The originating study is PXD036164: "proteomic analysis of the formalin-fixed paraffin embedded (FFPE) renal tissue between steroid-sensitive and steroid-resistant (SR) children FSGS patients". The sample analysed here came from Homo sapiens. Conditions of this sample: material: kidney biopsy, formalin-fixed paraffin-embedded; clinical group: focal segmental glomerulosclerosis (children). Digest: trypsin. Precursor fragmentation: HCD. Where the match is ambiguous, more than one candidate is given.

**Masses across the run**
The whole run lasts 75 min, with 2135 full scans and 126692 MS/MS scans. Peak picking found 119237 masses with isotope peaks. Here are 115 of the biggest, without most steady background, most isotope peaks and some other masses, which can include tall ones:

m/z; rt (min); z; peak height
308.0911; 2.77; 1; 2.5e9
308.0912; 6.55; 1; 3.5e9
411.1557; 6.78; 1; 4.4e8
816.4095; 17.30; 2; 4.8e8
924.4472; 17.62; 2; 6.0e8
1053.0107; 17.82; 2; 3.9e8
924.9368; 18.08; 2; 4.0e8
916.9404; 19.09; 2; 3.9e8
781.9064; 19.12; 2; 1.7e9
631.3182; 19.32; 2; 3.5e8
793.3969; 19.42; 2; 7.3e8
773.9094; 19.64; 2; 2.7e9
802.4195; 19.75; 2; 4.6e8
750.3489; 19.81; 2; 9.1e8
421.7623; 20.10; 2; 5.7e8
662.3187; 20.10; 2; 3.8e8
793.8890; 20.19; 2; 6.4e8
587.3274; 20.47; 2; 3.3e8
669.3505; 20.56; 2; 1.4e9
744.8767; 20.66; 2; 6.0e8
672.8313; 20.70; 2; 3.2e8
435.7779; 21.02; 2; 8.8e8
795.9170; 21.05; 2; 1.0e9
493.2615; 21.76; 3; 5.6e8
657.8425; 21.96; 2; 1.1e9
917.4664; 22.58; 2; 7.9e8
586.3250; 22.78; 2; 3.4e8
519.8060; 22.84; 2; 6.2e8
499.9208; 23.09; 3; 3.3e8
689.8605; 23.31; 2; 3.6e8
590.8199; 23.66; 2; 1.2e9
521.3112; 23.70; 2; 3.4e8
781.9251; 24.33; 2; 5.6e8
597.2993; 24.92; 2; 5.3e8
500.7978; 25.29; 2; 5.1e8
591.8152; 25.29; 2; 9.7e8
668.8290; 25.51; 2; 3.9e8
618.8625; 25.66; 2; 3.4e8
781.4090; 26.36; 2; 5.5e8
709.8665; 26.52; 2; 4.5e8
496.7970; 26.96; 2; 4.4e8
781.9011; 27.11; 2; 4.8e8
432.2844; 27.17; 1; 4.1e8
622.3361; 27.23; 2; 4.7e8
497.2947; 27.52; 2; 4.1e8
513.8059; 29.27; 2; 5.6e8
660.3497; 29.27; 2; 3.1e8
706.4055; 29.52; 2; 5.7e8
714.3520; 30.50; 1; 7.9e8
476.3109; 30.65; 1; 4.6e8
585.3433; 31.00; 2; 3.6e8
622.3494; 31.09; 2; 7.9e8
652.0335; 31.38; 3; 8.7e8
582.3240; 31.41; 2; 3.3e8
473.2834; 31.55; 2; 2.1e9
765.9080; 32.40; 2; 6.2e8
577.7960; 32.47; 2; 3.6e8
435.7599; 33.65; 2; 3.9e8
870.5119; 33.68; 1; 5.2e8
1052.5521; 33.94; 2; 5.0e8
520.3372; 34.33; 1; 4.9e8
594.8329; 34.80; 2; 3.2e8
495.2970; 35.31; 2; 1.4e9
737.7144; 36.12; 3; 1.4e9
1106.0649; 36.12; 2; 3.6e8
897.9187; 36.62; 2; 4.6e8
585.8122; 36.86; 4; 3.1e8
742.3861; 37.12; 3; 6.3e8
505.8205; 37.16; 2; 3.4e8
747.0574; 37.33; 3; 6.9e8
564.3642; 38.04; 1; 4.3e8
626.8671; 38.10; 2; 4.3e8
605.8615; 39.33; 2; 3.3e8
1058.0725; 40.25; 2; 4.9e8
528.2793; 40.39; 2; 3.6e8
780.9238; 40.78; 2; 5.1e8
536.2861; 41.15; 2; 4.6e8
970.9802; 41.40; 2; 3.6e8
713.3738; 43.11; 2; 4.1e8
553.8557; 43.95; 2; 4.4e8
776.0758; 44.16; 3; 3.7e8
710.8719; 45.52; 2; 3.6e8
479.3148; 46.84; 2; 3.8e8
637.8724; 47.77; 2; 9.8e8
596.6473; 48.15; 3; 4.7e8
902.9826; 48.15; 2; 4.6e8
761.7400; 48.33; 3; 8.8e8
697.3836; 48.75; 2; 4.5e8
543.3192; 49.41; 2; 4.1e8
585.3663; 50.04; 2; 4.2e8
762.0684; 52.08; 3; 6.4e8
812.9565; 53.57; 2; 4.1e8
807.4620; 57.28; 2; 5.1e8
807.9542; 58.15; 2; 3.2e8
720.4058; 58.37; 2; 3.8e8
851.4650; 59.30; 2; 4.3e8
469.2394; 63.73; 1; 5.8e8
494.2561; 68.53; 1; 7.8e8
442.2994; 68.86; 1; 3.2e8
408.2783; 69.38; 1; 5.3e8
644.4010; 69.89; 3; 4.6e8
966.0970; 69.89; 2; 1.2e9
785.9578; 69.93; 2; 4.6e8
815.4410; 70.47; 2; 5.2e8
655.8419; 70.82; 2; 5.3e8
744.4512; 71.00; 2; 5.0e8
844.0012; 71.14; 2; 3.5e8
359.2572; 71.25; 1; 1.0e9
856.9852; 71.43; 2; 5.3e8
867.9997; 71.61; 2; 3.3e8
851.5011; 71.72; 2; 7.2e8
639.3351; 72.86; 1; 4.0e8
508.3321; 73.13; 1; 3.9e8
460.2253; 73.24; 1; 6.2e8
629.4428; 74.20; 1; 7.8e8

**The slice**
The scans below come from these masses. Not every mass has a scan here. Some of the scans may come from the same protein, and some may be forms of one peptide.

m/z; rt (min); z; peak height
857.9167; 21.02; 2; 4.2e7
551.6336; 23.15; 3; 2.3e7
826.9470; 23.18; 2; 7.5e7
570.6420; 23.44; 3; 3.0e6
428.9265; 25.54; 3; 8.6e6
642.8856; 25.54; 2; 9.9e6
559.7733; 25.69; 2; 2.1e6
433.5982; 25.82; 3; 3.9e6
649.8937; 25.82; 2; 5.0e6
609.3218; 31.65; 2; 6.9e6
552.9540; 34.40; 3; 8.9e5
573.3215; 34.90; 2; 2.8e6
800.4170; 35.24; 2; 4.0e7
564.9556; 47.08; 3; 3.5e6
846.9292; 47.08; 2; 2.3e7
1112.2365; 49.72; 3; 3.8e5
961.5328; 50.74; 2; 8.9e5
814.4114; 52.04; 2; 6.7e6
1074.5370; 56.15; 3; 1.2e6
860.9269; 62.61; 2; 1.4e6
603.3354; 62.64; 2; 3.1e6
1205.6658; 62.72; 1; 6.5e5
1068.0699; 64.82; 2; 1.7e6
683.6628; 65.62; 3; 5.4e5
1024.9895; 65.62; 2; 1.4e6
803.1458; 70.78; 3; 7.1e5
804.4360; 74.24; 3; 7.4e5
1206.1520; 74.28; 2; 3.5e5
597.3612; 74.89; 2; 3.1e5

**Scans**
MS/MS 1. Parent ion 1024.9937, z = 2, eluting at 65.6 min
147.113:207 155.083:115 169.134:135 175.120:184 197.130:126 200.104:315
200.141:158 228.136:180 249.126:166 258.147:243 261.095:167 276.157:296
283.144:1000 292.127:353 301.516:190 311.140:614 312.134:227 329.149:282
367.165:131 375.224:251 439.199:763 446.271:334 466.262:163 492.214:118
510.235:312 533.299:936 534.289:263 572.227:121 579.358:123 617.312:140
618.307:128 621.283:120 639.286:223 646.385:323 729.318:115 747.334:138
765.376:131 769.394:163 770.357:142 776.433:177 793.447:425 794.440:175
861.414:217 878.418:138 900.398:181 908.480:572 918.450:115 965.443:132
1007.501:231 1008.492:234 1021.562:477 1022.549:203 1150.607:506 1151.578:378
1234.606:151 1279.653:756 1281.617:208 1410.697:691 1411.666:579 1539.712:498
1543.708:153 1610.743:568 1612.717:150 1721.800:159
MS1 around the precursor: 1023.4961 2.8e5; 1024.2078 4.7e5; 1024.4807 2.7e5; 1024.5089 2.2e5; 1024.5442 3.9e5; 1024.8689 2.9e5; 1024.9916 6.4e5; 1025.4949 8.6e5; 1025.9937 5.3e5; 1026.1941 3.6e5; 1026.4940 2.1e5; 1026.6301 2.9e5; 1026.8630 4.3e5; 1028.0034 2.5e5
Fragment ions:
ion	m/z
y1	147.113
int(QA)	200.104
y2-H2O	258.147
y2	276.157
a2	283.144
b2	311.140
int(QAE)	329.149
y3	375.224
b3	439.199
int(YQAE)	492.214
b4	510.235
y5	533.299
b5	639.286
y6	646.385
y13++	770.357
y7-NH3	776.433
y7	793.447
y15-NH3++	861.414
y8	908.480
y9	1021.562
y10	1150.607
y11	1279.653
y12	1410.697
y13	1539.712
y14	1610.743
y15-NH3	1721.800
Putative IDs:
#1 FYQAEMEELDFISAVEK, 0.99

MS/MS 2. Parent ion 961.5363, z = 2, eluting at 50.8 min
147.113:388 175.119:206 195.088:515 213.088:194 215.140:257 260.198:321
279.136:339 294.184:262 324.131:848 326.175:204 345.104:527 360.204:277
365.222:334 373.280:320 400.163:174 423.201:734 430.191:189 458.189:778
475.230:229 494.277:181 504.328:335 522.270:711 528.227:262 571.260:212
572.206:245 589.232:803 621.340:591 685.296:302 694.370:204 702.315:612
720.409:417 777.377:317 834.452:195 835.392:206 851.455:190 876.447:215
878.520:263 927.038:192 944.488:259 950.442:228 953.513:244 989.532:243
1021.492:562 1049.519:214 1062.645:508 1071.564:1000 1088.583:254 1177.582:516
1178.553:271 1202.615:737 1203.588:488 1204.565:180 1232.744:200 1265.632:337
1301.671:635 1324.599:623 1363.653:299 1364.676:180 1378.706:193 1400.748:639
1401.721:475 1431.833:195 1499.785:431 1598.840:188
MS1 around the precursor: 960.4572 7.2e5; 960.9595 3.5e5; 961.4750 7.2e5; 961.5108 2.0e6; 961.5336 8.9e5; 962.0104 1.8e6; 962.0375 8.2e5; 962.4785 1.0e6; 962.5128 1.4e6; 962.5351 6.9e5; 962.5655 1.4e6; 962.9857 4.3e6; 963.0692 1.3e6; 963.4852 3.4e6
Fragment ions:
ion	m/z
y1	147.113
y2	294.184
y3	365.222
b13++	694.370
y7	720.409
b7	777.377
y8	834.452
b8	876.447
b9	989.532
b10-NH3	1071.564
b10	1088.583
Putative IDs:
#1 K[Methyl]EYGGLDVLVNNAGIAFK, 0.50
#2 KE[Methyl]YGGLDVLVNNAGIAFK, 0.20
#3 KEYGGLD[Methyl]VLVNNAGIAFK, 0.15

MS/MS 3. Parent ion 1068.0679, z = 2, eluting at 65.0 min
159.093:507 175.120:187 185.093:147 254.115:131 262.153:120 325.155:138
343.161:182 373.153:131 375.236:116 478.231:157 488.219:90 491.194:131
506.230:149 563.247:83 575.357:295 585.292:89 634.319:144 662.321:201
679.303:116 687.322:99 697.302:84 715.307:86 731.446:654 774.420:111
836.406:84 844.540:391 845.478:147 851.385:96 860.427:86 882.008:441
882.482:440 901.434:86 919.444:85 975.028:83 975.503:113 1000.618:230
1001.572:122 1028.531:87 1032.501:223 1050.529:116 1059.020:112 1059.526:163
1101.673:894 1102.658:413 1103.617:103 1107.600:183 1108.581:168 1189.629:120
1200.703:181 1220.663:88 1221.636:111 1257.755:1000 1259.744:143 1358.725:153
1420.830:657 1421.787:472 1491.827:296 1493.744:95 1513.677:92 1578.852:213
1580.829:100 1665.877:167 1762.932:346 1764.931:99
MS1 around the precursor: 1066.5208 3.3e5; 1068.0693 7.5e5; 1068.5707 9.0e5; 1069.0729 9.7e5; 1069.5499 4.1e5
Fragment ions:
ion	m/z
imm W	159.093
y1	175.120
int(PS)	185.093
y2	262.153
int(PSSA)	343.161
b3	373.153
y3	375.236
int(PSSAY)	506.230
int(PSSAYG)	563.247
y5	575.357
b7-H2O	697.302
b7	715.307
y7	731.446
y8	844.540
y17++	882.008
y18++	975.028
y9	1000.618
y10	1101.673
y12	1257.755
y13	1420.830
Putative IDs:
#1 EGWPSSAYGVTK[Formyl]IGVTVLSR, 0.90

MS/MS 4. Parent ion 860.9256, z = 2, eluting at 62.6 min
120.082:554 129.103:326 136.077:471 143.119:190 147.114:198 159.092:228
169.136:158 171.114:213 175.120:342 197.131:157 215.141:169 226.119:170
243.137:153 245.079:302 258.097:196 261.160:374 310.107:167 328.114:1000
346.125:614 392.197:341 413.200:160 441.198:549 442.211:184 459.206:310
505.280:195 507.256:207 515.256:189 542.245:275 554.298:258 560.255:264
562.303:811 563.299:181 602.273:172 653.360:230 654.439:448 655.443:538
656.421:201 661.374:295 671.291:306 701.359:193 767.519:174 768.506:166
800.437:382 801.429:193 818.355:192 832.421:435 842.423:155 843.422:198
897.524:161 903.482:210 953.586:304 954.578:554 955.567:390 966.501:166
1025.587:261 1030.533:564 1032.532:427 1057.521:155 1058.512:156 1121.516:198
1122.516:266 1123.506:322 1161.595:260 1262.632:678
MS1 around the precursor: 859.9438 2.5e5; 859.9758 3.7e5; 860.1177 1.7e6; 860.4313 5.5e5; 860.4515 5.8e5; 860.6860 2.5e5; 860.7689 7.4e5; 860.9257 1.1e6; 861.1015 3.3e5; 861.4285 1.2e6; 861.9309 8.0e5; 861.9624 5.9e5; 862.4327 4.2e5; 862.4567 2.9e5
Fragment ions:
ion	m/z
y1-H2O	129.103
y1	147.114
b2	245.079
y2	261.160
b3-H2O	328.114
b3	346.125
y3	392.197
b4-H2O	441.198
b4	459.206
y4	505.280
b5-H2O	542.245
b5	560.255
y5	562.303
y6	661.374
b6-H2O	671.291
b7	818.355
y8	903.482
y9	1032.532
y10	1161.595
y11	1262.632
Putative IDs:
#1 [Formyl]-SETITEEELVGLMNK, 0.85

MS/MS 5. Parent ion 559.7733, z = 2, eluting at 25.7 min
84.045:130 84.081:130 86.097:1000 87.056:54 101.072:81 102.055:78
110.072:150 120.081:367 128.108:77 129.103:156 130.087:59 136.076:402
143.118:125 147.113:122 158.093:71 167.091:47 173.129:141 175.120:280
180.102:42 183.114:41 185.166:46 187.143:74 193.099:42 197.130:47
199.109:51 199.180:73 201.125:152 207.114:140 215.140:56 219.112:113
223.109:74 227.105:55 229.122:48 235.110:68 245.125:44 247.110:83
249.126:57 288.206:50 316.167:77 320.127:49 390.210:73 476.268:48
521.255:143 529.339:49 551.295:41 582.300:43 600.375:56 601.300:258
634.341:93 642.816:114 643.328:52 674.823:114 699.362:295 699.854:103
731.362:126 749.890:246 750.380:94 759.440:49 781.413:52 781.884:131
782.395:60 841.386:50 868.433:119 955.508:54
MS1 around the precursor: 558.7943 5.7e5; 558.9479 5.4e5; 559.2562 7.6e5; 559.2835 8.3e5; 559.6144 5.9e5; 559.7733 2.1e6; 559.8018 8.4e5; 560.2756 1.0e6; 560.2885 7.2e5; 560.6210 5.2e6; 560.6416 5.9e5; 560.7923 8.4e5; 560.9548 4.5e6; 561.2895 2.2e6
Fragment ions:
ion	m/z
imm L/I	86.097
imm F	120.081
imm Y	136.076
y1-NH3	158.093
y1	175.120
a2	223.109
y2-NH3	245.125
y3-NH3	316.167
b3-H2O	320.127
y4	390.210
y5	521.255
y6	634.341
y7	781.413
y8	868.433
Putative IDs:
#1 YSSFLMGASR, 0.99

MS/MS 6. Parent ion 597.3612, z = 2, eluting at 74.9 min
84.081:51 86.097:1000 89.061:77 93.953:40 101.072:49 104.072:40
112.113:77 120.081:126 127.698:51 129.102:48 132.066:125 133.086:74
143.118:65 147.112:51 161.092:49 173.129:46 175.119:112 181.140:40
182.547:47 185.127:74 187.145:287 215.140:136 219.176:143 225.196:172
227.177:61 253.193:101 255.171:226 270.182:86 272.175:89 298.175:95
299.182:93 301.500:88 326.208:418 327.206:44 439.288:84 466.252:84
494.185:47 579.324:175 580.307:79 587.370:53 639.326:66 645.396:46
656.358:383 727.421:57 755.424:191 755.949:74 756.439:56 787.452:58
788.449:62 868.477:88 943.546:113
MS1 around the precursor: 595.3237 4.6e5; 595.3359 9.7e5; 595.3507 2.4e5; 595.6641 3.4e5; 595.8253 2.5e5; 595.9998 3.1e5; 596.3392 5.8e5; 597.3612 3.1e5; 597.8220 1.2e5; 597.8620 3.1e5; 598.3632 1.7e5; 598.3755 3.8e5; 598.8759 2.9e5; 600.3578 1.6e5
Fragment ions:
ion	m/z
imm L/I	86.097
y1	175.119
int(LA)	185.127
a2	227.177
b2	255.171
b3	326.208
b4	439.288
y5-NH3	639.326
y5	656.358
y6	755.424
Putative IDs:
#1 [Formyl]-ILALVPPWTR, 0.90

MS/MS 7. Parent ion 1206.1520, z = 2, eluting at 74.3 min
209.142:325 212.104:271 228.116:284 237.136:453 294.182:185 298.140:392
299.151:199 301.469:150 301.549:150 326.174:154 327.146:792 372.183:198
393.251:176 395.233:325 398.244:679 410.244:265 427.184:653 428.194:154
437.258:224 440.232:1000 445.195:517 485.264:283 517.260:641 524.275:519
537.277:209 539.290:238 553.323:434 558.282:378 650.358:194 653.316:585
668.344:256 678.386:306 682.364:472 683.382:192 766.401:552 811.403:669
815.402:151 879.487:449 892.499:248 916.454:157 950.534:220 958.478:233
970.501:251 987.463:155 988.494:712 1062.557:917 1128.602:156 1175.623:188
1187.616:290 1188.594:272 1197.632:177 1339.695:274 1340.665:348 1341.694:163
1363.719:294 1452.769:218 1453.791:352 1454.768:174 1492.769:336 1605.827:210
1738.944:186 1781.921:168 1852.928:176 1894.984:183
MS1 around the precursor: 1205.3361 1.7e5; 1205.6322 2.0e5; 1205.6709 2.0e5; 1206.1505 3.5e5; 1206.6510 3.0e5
Fragment ions:
ion	m/z
y4	398.244
y13++	682.364
y10	1062.557
y11	1175.623
parent-NH3++	1197.632
y13	1363.719
y14	1492.769
y15	1605.827
Putative IDs:
#1 GVPNPIDLLESTLYESSVVPGPK, 0.90

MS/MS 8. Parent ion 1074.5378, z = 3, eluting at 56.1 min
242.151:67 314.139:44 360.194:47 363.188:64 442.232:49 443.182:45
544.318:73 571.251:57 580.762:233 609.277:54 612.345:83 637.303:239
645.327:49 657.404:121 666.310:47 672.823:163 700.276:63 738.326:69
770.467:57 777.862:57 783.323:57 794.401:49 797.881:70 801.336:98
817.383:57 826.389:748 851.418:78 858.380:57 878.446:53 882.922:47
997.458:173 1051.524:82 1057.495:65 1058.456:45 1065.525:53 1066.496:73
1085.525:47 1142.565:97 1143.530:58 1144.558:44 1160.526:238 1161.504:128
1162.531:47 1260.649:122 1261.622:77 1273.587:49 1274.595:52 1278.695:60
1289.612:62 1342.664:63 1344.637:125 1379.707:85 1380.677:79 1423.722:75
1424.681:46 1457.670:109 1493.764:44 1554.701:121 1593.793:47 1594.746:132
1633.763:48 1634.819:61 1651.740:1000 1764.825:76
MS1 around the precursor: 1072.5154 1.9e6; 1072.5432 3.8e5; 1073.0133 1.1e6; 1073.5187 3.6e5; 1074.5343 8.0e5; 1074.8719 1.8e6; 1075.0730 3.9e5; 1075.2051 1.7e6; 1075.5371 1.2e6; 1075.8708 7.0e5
Fragment ions:
ion	m/z
b3	314.139
y6-H2O++	360.194
y3	363.188
b4	443.182
int(PVYLA)	544.318
b7	700.276
y14++	777.862
b8-H2O	783.323
y7	794.401
b8	801.336
y15-H2O++	817.383
y15++	826.389
y16++	882.922
b10	997.458
y9	1085.525
y10	1142.565
b11	1160.526
b12	1273.587
b12 13C	1274.595
y12	1342.664
b13	1344.637
b26++	1380.677
y13	1457.670
y14	1554.701
y15-H2O	1633.763
y15	1651.740
y16	1764.825
Putative IDs:
#1 SPEEGAETPVYLALLPPDAEGPH[Carbamidomethyl]GQFVSEK, 0.60

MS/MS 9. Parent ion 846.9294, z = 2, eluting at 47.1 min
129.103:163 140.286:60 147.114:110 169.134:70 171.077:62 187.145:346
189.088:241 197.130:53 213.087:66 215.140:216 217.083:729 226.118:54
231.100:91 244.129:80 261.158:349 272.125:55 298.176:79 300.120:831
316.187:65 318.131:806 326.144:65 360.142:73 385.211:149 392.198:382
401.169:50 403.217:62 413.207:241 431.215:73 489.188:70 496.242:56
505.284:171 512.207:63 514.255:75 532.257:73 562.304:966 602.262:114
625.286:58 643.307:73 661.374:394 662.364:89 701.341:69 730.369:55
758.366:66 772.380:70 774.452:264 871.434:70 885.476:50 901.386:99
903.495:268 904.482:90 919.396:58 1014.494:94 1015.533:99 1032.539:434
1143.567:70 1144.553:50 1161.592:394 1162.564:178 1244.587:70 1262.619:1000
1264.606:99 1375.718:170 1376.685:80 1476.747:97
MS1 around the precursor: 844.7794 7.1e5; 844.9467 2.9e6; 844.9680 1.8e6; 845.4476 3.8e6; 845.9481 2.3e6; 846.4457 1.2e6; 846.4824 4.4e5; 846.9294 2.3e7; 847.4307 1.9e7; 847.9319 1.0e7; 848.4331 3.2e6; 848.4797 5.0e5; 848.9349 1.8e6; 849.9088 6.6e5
Compared with scan 4, the neutral mass is about 27.99 Da lighter. Shared peaks include that scan's y3, y4, y5, y6, y8, y9, y10 and y11. Shifted by that mass: that scan's b2 to 217.083, b3 to 318.131, b4 to 431.215, b5 to 532.257.
Fragment ions:
ion	m/z
y1-H2O	129.103
y1	147.114
int(TI-CO)	187.145
a2	189.088
int(TI-H2O)	197.130
int(ET-H2O)	213.087
int(TI)	215.140
b2	217.083
int(ET)	231.100
y2-NH3	244.129
y2	261.158
int(TIT-H2O)	298.176
b3-H2O	300.120
int(TIT)	316.187
b3	318.131
int(TEE)	360.142
y3	392.198
a4	403.217
b4-H2O	413.207
b4	431.215
int(TEEE)	489.188
y4	505.284
b5-H2O	514.255
b5	532.257
y5	562.304
y6	661.374
y13-NH3++	730.369
y7	774.452
y8-H2O	885.476
b8-H2O	901.386
y8	903.495
b8	919.396
y9-NH3	1015.533
y9	1032.539
y10-H2O	1143.567
y10-NH3	1144.553
y10	1161.592
y11	1262.619
y12	1375.718
y13	1476.747
Putative IDs:
#1 SETITEEELVGLMNK, 0.99

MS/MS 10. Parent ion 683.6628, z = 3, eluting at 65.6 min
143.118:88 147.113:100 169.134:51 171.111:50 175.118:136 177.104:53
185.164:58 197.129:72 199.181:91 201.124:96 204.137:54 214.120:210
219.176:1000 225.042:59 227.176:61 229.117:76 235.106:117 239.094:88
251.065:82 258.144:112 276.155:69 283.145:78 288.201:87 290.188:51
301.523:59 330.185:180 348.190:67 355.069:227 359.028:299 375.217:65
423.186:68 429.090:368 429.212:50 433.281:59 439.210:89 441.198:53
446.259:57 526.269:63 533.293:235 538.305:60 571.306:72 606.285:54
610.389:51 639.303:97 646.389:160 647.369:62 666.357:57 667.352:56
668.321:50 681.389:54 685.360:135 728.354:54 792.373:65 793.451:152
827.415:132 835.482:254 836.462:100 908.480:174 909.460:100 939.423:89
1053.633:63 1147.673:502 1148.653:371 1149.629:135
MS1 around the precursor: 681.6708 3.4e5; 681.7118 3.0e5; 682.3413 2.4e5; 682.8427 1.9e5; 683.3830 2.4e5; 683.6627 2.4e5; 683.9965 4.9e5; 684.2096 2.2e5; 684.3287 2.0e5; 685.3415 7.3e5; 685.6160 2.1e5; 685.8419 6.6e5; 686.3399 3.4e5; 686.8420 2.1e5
Same neutral mass as scan 1, at another charge and at about the same time. Recurring here: that scan's y1, y2, y3, y5, y6, y7 and y8.
Fragment ions:
ion	m/z
y1	147.113
y2-H2O	258.144
y2	276.155
a2	283.145
y3	375.217
y4	446.259
y5	533.293
y6	646.389
y7	793.451
y8	908.480
Putative IDs:
#1 FYQAEMEELDFISAVEK, 0.99

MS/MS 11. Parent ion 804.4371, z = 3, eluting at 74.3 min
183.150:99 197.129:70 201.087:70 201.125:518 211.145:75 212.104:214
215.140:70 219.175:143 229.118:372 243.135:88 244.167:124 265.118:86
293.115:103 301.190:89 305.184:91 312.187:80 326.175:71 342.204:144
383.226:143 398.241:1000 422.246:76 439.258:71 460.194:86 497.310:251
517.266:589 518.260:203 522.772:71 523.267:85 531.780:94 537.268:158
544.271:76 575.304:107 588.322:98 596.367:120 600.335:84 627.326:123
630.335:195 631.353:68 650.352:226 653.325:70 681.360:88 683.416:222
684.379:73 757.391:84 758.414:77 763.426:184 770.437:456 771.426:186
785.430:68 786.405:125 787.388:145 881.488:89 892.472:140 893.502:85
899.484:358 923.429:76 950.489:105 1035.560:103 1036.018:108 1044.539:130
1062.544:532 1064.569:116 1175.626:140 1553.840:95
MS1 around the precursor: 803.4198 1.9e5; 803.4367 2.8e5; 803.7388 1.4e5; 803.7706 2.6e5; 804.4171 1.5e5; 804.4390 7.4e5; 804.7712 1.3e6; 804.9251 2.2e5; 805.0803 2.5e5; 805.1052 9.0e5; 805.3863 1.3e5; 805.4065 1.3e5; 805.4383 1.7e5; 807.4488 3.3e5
Same neutral mass as scan 7, at another charge and at about the same time. Recurring here: scan 7's y4, y10 and y11.
Fragment ions:
ion	m/z
int(PI-CO)	183.150
int(VP)	197.129
int(ID-CO)	201.125
int(PI)	211.145
int(PN)	212.104
int(TL)	215.140
int(ID)	229.118
int(LE)	243.135
y2	244.167
int(YE-CO)	265.118
int(YE)	293.115
y3	301.190
int(PID)	326.175
y7++	342.204
y4	398.241
int(PIDL)	439.258
y5	497.310
y10-H2O++	522.772
y10-NH3++	523.267
y10++	531.780
int(PNPID)	537.268
y11++	588.322
y6	596.367
y12-NH3++	630.335
int(PNPIDL)	650.352
y7	683.416
y8	770.437
y9-H2O	881.488
y9	899.484
y10-H2O	1044.539
y10	1062.544
y11	1175.626
Putative IDs:
#1 GVPNPIDLLESTLYESSVVPGPK, 0.90

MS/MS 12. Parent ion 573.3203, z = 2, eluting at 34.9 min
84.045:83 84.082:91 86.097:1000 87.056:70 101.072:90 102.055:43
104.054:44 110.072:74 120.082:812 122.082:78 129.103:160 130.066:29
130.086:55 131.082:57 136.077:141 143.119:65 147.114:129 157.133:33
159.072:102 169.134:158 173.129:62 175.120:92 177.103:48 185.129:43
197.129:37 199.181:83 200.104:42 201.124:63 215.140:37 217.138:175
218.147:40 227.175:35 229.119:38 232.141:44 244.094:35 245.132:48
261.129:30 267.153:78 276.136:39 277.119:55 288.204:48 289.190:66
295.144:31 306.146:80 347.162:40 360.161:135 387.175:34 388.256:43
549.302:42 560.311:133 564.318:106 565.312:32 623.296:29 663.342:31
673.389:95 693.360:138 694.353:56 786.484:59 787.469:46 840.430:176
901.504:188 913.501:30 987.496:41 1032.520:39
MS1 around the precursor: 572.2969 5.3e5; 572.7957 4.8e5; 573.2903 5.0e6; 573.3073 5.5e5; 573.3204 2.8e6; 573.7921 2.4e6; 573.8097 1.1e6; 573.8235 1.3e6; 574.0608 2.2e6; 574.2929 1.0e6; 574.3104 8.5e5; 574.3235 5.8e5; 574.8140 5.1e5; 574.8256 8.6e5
Fragment ions:
ion	m/z
imm K-NH3	84.082
imm L/I	86.097
imm M	104.054
y1-H2O	129.103
y1-NH3	130.086
y1	147.114
a2	217.138
b2	245.132
b3	360.161
y5	560.311
parent-H2O++	564.318
y6	673.389
y7	786.484
y8	901.504
y9	1032.520
Putative IDs:
#1 LMDLLGE[Carbamidomethyl]GLK, 0.70

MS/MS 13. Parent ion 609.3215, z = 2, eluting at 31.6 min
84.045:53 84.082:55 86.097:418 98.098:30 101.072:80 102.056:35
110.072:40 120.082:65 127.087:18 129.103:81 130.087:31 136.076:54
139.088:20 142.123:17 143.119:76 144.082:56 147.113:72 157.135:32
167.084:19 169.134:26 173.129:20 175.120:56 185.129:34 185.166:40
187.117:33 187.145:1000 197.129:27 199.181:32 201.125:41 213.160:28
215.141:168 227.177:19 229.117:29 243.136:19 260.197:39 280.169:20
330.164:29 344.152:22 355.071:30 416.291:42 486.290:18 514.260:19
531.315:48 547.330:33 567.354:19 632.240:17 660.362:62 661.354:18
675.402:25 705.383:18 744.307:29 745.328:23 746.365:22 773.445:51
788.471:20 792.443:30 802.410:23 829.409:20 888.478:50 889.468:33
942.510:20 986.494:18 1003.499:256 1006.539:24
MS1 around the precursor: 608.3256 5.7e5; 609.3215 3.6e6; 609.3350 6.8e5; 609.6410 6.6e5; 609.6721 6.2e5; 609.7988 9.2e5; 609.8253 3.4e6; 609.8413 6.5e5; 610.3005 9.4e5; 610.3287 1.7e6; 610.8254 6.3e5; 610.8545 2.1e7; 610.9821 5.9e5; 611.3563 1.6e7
Fragment ions:
ion	m/z
imm E-H2O	84.045
imm K-NH3	84.082
imm L/I	86.097
imm E	102.056
y1-H2O	129.103
y1-NH3	130.087
y1	147.113
a2	187.145
b2-H2O	197.129
int(ID-CO)	201.125
b2	215.141
int(ID)	229.117
int(LE)	243.136
y2	260.197
b3	330.164
y3	416.291
y4	531.315
y5	660.362
y6	773.445
y7	888.478
y8	1003.499
Putative IDs:
#1 TIDDLEDK[Formyl]LK, 0.90

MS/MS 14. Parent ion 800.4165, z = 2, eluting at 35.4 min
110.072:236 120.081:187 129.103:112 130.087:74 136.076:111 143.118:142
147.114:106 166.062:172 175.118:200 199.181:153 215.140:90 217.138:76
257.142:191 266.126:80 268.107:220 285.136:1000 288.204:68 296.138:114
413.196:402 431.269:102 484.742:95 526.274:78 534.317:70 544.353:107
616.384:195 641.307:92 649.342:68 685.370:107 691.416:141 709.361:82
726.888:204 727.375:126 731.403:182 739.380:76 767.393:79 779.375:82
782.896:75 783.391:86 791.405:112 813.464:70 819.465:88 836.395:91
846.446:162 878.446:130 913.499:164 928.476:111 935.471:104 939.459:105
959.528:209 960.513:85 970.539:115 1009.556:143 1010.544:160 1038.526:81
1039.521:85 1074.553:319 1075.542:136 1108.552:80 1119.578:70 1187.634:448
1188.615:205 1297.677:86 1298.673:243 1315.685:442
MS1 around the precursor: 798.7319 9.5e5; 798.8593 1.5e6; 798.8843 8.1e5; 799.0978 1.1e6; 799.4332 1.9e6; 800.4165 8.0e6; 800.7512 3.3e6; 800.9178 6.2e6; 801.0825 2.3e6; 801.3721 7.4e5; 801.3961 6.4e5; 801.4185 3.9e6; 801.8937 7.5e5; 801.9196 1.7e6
Fragment ions:
ion	m/z
imm H	110.072
imm F	120.081
y1	175.118
a2	257.142
int(HQ)	266.126
b2	285.136
y2	288.204
b3	413.196
b4	526.274
y5	616.384
b5	641.307
y11-H2O++	649.342
y12++	726.888
y6	731.403
parent-H2O++	791.405
y7	846.446
y8	959.528
y9	1074.553
y10	1187.634
y11-H2O	1297.677
y11-NH3	1298.673
y11	1315.685
Putative IDs:
#1 FHQLDIDDLQSIR, 0.99

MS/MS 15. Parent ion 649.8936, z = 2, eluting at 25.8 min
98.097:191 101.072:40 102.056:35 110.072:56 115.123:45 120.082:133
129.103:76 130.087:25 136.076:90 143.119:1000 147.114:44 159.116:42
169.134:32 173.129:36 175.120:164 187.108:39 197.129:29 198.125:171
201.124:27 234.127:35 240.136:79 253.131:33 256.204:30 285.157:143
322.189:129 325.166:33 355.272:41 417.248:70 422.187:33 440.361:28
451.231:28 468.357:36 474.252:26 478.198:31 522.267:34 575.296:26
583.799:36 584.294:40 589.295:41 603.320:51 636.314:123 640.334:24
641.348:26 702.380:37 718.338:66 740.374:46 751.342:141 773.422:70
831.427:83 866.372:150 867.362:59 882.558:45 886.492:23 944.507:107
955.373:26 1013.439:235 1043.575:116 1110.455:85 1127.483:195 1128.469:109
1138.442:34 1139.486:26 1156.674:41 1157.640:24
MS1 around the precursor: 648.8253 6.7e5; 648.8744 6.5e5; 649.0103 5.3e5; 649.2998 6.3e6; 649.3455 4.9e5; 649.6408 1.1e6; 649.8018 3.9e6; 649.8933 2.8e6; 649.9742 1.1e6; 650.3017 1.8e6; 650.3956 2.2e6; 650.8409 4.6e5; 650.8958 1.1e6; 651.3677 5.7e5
Fragment ions:
ion	m/z
imm E	102.056
a1	115.123
y1	175.120
b2	256.204
b3	355.272
y3	417.248
a4	440.361
b4	468.357
y5	589.295
y6	718.338
y7	831.427
y8	944.507
y9	1043.575
y10	1156.674
Putative IDs:
#1 K[Methyl]LVIIEGDLER, 0.90

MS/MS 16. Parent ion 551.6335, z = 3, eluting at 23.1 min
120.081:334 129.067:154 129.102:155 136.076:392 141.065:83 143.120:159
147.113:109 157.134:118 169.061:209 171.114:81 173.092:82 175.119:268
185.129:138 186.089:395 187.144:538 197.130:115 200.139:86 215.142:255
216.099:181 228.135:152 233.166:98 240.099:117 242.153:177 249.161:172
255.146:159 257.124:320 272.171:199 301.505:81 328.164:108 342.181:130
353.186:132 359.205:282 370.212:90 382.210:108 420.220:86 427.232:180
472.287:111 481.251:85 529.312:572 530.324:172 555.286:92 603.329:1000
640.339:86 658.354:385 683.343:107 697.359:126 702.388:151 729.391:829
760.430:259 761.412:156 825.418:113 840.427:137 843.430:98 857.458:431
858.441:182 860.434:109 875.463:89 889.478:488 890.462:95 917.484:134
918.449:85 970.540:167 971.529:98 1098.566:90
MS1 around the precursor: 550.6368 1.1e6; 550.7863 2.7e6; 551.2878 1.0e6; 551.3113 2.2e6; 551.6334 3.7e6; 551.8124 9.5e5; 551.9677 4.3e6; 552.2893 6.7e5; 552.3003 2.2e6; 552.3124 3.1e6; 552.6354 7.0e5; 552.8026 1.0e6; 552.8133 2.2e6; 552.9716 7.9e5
Fragment ions:
ion	m/z
int(AV-CO)	143.120
b2-NH3	169.061
int(AV)	171.114
y1	175.119
b2	186.089
y4-NH3++	228.135
b3-NH3	240.099
int(QL)	242.153
y2-NH3	255.146
b3	257.124
y2	272.171
b4	328.164
y3-NH3	342.181
y3	359.205
int(QQL)	370.212
y8-H2O++	420.220
b5	427.232
y4	472.287
y5	529.312
b6	555.286
y6-H2O	640.339
y6	658.354
b7	683.343
y7	729.391
y8-NH3	840.427
y8	857.458
y9	970.540
Putative IDs:
#1 GQAAVQQLQAEGLSPR, 0.99

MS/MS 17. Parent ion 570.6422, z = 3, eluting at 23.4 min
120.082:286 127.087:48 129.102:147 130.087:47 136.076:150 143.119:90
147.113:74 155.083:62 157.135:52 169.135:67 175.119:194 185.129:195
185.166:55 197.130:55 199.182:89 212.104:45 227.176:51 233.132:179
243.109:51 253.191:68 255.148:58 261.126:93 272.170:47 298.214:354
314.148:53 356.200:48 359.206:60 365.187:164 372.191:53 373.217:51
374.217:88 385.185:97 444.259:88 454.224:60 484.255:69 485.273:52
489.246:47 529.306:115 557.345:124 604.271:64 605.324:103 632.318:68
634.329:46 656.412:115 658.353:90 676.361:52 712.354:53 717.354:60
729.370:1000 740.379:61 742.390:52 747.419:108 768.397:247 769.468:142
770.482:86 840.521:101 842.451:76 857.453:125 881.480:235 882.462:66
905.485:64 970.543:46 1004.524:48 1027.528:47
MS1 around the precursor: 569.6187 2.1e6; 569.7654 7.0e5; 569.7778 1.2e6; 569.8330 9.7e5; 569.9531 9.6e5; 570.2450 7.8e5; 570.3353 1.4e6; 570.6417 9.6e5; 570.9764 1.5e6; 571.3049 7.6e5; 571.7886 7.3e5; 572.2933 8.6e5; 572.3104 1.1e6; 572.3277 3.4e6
Against scan 16, the neutral mass is about 57.03 Da heavier. Shared peaks include scan 16's y1, y2, y3, y5, y6, y8 and y9. Moved by the same mass: scan 16's b2 to 243.109, b3 to 314.148, b4 to 385.185, b5 to 484.255, b7 to 740.379.
Fragment ions:
ion	m/z
y1	175.119
b2	243.109
y2-NH3	255.148
y2	272.170
b3	314.148
y7-H2O++	356.200
y3	359.206
b4	385.185
b5	484.255
y5	529.306
y11-NH3++	605.324
y6	658.353
y7-NH3	712.354
b7	740.379
y8	857.453
y9	970.543
Putative IDs:
#1 [Carbamidomethyl]-GQAAVQQLQAEGLSPR, 0.70

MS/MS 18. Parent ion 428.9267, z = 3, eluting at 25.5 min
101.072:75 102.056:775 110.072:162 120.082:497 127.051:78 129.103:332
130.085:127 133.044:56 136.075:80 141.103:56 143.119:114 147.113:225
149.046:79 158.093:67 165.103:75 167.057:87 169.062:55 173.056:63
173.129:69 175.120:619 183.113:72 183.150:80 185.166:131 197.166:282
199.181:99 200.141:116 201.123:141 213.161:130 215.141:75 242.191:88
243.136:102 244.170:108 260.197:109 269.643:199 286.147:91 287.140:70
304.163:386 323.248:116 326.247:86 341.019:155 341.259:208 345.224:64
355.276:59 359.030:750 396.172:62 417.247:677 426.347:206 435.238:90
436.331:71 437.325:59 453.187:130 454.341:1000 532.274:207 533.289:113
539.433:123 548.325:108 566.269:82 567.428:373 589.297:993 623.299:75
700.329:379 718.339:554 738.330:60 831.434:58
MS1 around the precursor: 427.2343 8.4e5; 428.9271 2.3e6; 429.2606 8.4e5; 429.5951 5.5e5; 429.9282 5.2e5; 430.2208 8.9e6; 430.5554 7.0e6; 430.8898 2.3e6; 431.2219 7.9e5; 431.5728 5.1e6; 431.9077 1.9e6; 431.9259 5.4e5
Compared with scan 15, this peptide measures about 14.01 Da lighter. The peaks in common include that scan's y1, y3, y5, y6 and y7. Shifted by that mass: scan 15's b2 to 242.191, b3 to 341.259, b4 to 454.341.
Fragment ions:
ion	m/z
imm E	102.056
y1-NH3	158.093
int(GD)	173.056
y1	175.120
int(LV-CO)	185.166
int(LV)	213.161
int(IE-CO)	215.141
b2	242.191
int(IE)	243.136
y2-H2O	286.147
y2-NH3	287.140
y2	304.163
b3-H2O	323.248
int(LVI)	326.247
b3	341.259
y3	417.247
a4	426.347
b4-H2O	436.331
b4	454.341
y4	532.274
a5	539.433
b5	567.428
y5	589.297
y6-H2O	700.329
y6	718.339
y7	831.434
Putative IDs:
#1 KLVIIEGDLER, 0.99

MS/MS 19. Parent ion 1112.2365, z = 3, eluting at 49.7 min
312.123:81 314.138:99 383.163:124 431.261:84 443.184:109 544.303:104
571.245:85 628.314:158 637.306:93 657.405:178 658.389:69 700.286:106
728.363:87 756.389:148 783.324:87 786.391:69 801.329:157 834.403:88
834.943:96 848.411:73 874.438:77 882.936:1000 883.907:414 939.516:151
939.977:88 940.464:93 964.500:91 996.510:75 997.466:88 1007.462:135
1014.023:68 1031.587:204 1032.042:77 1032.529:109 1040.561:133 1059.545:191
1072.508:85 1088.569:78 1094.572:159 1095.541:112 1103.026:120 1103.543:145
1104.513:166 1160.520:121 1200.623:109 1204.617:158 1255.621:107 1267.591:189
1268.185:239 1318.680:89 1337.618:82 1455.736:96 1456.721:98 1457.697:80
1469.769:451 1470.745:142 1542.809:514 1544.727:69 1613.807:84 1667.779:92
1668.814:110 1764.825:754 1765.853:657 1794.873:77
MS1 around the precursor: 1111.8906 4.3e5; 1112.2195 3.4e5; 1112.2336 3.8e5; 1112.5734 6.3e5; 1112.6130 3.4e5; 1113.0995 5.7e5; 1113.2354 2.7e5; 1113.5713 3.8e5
Fragment ions:
ion	m/z
b3	314.138
b4	443.184
b6	571.245
int(PVYLAL)	657.405
b7	700.286
y13++	728.363
b8-H2O	783.324
b8	801.329
y15++	834.403
y16-NH3++	874.438
y16++	882.936
b10	997.466
b11	1160.520
y13	1455.736
b14	1457.697
Putative IDs:
#1 SPEEGAETPVYLALLPPDAEGPHGQFVSEK[Methyl]R, 0.20
#2 SPEEGAETPVYLALLPPDAE[Methyl]GPHGQFVSEKR, 0.10
#3 SPEEGAETPVYLALLPPDAEGPHGQFVSE[Methyl]KR, 0.05

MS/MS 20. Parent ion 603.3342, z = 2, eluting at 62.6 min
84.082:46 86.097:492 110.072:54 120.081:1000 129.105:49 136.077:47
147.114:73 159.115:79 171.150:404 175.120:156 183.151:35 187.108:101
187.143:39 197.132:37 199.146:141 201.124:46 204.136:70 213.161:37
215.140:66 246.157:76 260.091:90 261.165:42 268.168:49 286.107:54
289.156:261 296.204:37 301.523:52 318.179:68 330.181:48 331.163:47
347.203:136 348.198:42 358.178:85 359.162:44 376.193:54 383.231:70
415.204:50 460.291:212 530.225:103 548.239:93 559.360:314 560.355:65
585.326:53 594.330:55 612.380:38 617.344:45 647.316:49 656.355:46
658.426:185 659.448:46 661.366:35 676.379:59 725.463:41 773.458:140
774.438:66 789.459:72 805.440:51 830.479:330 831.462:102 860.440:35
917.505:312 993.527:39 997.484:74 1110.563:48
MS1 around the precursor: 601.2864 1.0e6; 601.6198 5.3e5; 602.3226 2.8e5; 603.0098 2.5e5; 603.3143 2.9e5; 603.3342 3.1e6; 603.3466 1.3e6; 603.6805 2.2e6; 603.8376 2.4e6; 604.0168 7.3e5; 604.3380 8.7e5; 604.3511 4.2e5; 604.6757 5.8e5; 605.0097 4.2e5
Fragment ions:
ion	m/z
imm L/I	86.097
imm F	120.081
int(VV-CO)	171.150
y1	175.120
int(VV)	199.146
int(VL)	213.161
int(LT)	215.140
y2	246.157
int(SGD)	260.091
a2	261.165
b2	289.156
y3-NH3	330.181
y3	347.203
a3	348.198
b3-H2O	358.178
int(SGDV)	359.162
b3	376.193
b4-H2O	415.204
y4	460.291
b5-H2O	530.225
b5	548.239
y5	559.360
parent-H2O++	594.330
y6	658.426
y7	773.458
y8	830.479
y9	917.505
Putative IDs:
#1 [Formyl]-LFSGDVVLTAR, 0.85

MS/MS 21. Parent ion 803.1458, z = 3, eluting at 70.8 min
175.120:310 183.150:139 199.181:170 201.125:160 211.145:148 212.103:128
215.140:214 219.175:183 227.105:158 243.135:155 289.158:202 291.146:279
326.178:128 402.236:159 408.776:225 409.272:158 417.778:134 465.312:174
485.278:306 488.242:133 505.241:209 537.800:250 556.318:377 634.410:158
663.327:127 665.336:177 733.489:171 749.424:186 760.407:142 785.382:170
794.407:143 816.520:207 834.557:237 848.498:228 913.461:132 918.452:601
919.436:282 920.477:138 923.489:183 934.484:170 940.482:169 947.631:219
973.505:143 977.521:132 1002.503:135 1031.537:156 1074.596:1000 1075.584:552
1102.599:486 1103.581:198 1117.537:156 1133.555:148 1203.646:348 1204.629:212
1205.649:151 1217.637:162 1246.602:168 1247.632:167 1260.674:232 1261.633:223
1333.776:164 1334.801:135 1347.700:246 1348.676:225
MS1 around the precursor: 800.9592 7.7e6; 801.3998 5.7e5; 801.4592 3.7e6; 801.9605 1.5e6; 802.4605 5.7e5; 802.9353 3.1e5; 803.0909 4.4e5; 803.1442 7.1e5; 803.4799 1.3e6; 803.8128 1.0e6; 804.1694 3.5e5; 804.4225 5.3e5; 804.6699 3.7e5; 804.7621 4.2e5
Fragment ions:
ion	m/z
y1	175.120
b8-H2O++	408.776
b8++	417.778
b9-H2O++	465.312
y9++	537.800
y12-H2O++	665.336
b7	733.489
y6	749.424
b8-H2O	816.520
b8	834.557
y7	848.498
b9	947.631
y9	1074.596
y10	1203.646
y11	1260.674
y12	1347.700
Putative IDs:
#1 K[Methyl]LAPPLVTLLSGEPEVQYVALR, 0.35

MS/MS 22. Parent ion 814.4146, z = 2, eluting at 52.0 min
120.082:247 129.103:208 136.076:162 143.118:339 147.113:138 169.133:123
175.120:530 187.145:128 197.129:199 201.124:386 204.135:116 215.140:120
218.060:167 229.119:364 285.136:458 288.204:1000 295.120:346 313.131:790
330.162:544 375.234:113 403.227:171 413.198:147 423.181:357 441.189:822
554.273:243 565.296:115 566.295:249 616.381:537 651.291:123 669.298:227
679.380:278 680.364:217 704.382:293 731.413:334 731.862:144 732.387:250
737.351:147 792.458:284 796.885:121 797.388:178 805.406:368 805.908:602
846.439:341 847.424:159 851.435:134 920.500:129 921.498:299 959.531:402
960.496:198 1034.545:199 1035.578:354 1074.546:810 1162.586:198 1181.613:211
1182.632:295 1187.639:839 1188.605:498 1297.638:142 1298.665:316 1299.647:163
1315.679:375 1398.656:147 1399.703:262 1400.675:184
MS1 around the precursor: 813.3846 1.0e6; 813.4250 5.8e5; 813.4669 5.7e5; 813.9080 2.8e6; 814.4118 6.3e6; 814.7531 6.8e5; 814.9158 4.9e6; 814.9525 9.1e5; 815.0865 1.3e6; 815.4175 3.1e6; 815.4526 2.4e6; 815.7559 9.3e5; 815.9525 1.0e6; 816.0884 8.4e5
Compared with scan 14, the neutral mass is about 28.00 Da heavier. The peaks in common include that scan's y2, y5, y6, y7, y8, y9, y10 and y11. Shifted by that mass: that scan's b2 to 313.131, b3 to 441.189, b4 to 554.273, b5 to 669.298.
Fragment ions:
ion	m/z
imm F	120.082
y1	175.120
int(SI)	201.124
int(LD)	229.119
a2	285.136
y2	288.204
b2-H2O	295.120
b2	313.131
y3	375.234
a3	413.198
b3-H2O	423.181
b3	441.189
b4	554.273
y5	616.381
b5-H2O	651.291
b5	669.298
y6	731.413
parent-H2O++	805.406
parent-NH3++	805.908
y7	846.439
y8	959.531
y9	1074.546
y10	1187.639
y11-NH3	1298.665
y11	1315.679
Putative IDs:
#1 [Formyl]-FHQLDIDDLQSIR, 0.85

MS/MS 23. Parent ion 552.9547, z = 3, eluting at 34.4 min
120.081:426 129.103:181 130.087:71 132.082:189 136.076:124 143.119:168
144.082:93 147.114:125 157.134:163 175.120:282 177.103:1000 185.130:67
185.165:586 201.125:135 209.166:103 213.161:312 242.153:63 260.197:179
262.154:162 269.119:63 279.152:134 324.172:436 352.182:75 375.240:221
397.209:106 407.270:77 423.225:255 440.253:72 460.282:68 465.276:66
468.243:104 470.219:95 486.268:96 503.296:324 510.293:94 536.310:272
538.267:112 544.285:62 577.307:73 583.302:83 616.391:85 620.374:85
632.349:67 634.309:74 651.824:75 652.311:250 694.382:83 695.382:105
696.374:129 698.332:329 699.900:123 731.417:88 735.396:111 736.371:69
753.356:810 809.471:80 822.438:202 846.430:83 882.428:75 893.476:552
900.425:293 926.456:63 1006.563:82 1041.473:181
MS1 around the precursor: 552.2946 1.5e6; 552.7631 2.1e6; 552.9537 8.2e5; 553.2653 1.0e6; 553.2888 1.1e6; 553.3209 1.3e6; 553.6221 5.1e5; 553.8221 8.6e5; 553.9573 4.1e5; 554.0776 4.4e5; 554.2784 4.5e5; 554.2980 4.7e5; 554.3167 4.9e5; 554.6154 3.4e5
Fragment ions:
ion	m/z
imm F	120.081
y1	175.120
y3	375.240
b6-H2O++	397.209
b3	470.219
y4-NH3	486.268
y4	503.296
b4	583.302
y5	616.391
b5	698.332
y6	731.417
y7	846.430
b7	926.456
b8	1041.473
Putative IDs:
#1 FH[Carbamidomethyl]QLDIDDLQSIR, 0.45
#2 [Carbamidomethyl]-FHQLDIDDLQSIR, 0.30

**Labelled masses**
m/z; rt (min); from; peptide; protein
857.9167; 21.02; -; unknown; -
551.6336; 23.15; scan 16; GQAAVQQLQAEGLSPR; CBR1 (or a close relative)
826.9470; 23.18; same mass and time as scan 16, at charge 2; GQAAVQQLQAEGLSPR; CBR1 (or a close relative)
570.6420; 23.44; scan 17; [Carbamidomethyl]-GQAAVQQLQAEGLSPR (uncertain); CBR1 (or a close relative), if the peptide is right
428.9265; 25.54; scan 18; KLVIIEGDLER; TPM3 (or a close relative)
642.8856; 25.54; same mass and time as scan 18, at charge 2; KLVIIEGDLER; TPM3 (or a close relative)
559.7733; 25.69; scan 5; YSSFLMGASR; SLC17A3
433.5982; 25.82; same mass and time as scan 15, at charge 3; K[Methyl]LVIIEGDLER; TPM3 (or a close relative)
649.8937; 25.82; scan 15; K[Methyl]LVIIEGDLER; TPM3 (or a close relative)
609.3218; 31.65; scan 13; TIDDLEDK[Formyl]LK; TPM3
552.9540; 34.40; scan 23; FH[Carbamidomethyl]QLDIDDLQSIR (only a guess); CBR1 (or a close relative), if the peptide is right
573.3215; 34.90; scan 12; LMDLLGE[Carbamidomethyl]GLK (uncertain); RARS1, if the peptide is right
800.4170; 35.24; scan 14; FHQLDIDDLQSIR; CBR1 (or a close relative)
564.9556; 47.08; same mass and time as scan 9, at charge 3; SETITEEELVGLMNK; CBR1
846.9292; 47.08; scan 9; SETITEEELVGLMNK; CBR1
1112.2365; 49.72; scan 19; SPEEGAETPVYLALLPPDAEGPHGQFVSEK[Methyl]R (only a guess); CBR1, if the peptide is right
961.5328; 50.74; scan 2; K[Methyl]EYGGLDVLVNNAGIAFK (site uncertain); CBR1
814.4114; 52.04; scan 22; [Formyl]-FHQLDIDDLQSIR; CBR1 (or a close relative)
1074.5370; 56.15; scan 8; SPEEGAETPVYLALLPPDAEGPH[Carbamidomethyl]GQFVSEK (uncertain); CBR1, if the peptide is right
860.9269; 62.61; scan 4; [Formyl]-SETITEEELVGLMNK; CBR1
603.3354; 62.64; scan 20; [Formyl]-LFSGDVVLTAR; CBR1
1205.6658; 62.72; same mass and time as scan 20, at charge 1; [Formyl]-LFSGDVVLTAR; CBR1
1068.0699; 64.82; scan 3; EGWPSSAYGVTK[Formyl]IGVTVLSR; CBR1
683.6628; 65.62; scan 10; FYQAEMEELDFISAVEK; SERPINB6
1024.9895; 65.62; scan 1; FYQAEMEELDFISAVEK; SERPINB6
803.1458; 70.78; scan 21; K[Methyl]LAPPLVTLLSGEPEVQYVALR (only a guess); AP2B1, if the peptide is right
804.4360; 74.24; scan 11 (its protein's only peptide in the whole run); GVPNPIDLLESTLYESSVVPGPK; TRPV4 (rests on one peptide)
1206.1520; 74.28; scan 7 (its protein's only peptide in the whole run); GVPNPIDLLESTLYESSVVPGPK; TRPV4 (rests on one peptide)
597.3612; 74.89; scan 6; [Formyl]-ILALVPPWTR; ELP3

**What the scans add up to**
- Scans 2, 3, 4, 9, 14, 16, 20 and 22: 6 peptides of Carbonyl reductase [NADPH] 1 (CBR1, P16152). These scans cover residues 28-38, 43-71, 79-96, 160-174 and 187-206 of its 277 residues. 2 of the peptides could also come from a close relative. Scans 8, 17, 19 and 23 may belong here too.
- Scans 13, 15 and 18: 2 peptides of Isoform 2 of Tropomyosin alpha-3 chain (TPM3, P06753-2). These scans cover residues 132-142 and 216-225 of its 248 residues. 1 of the peptides could also come from a close relative.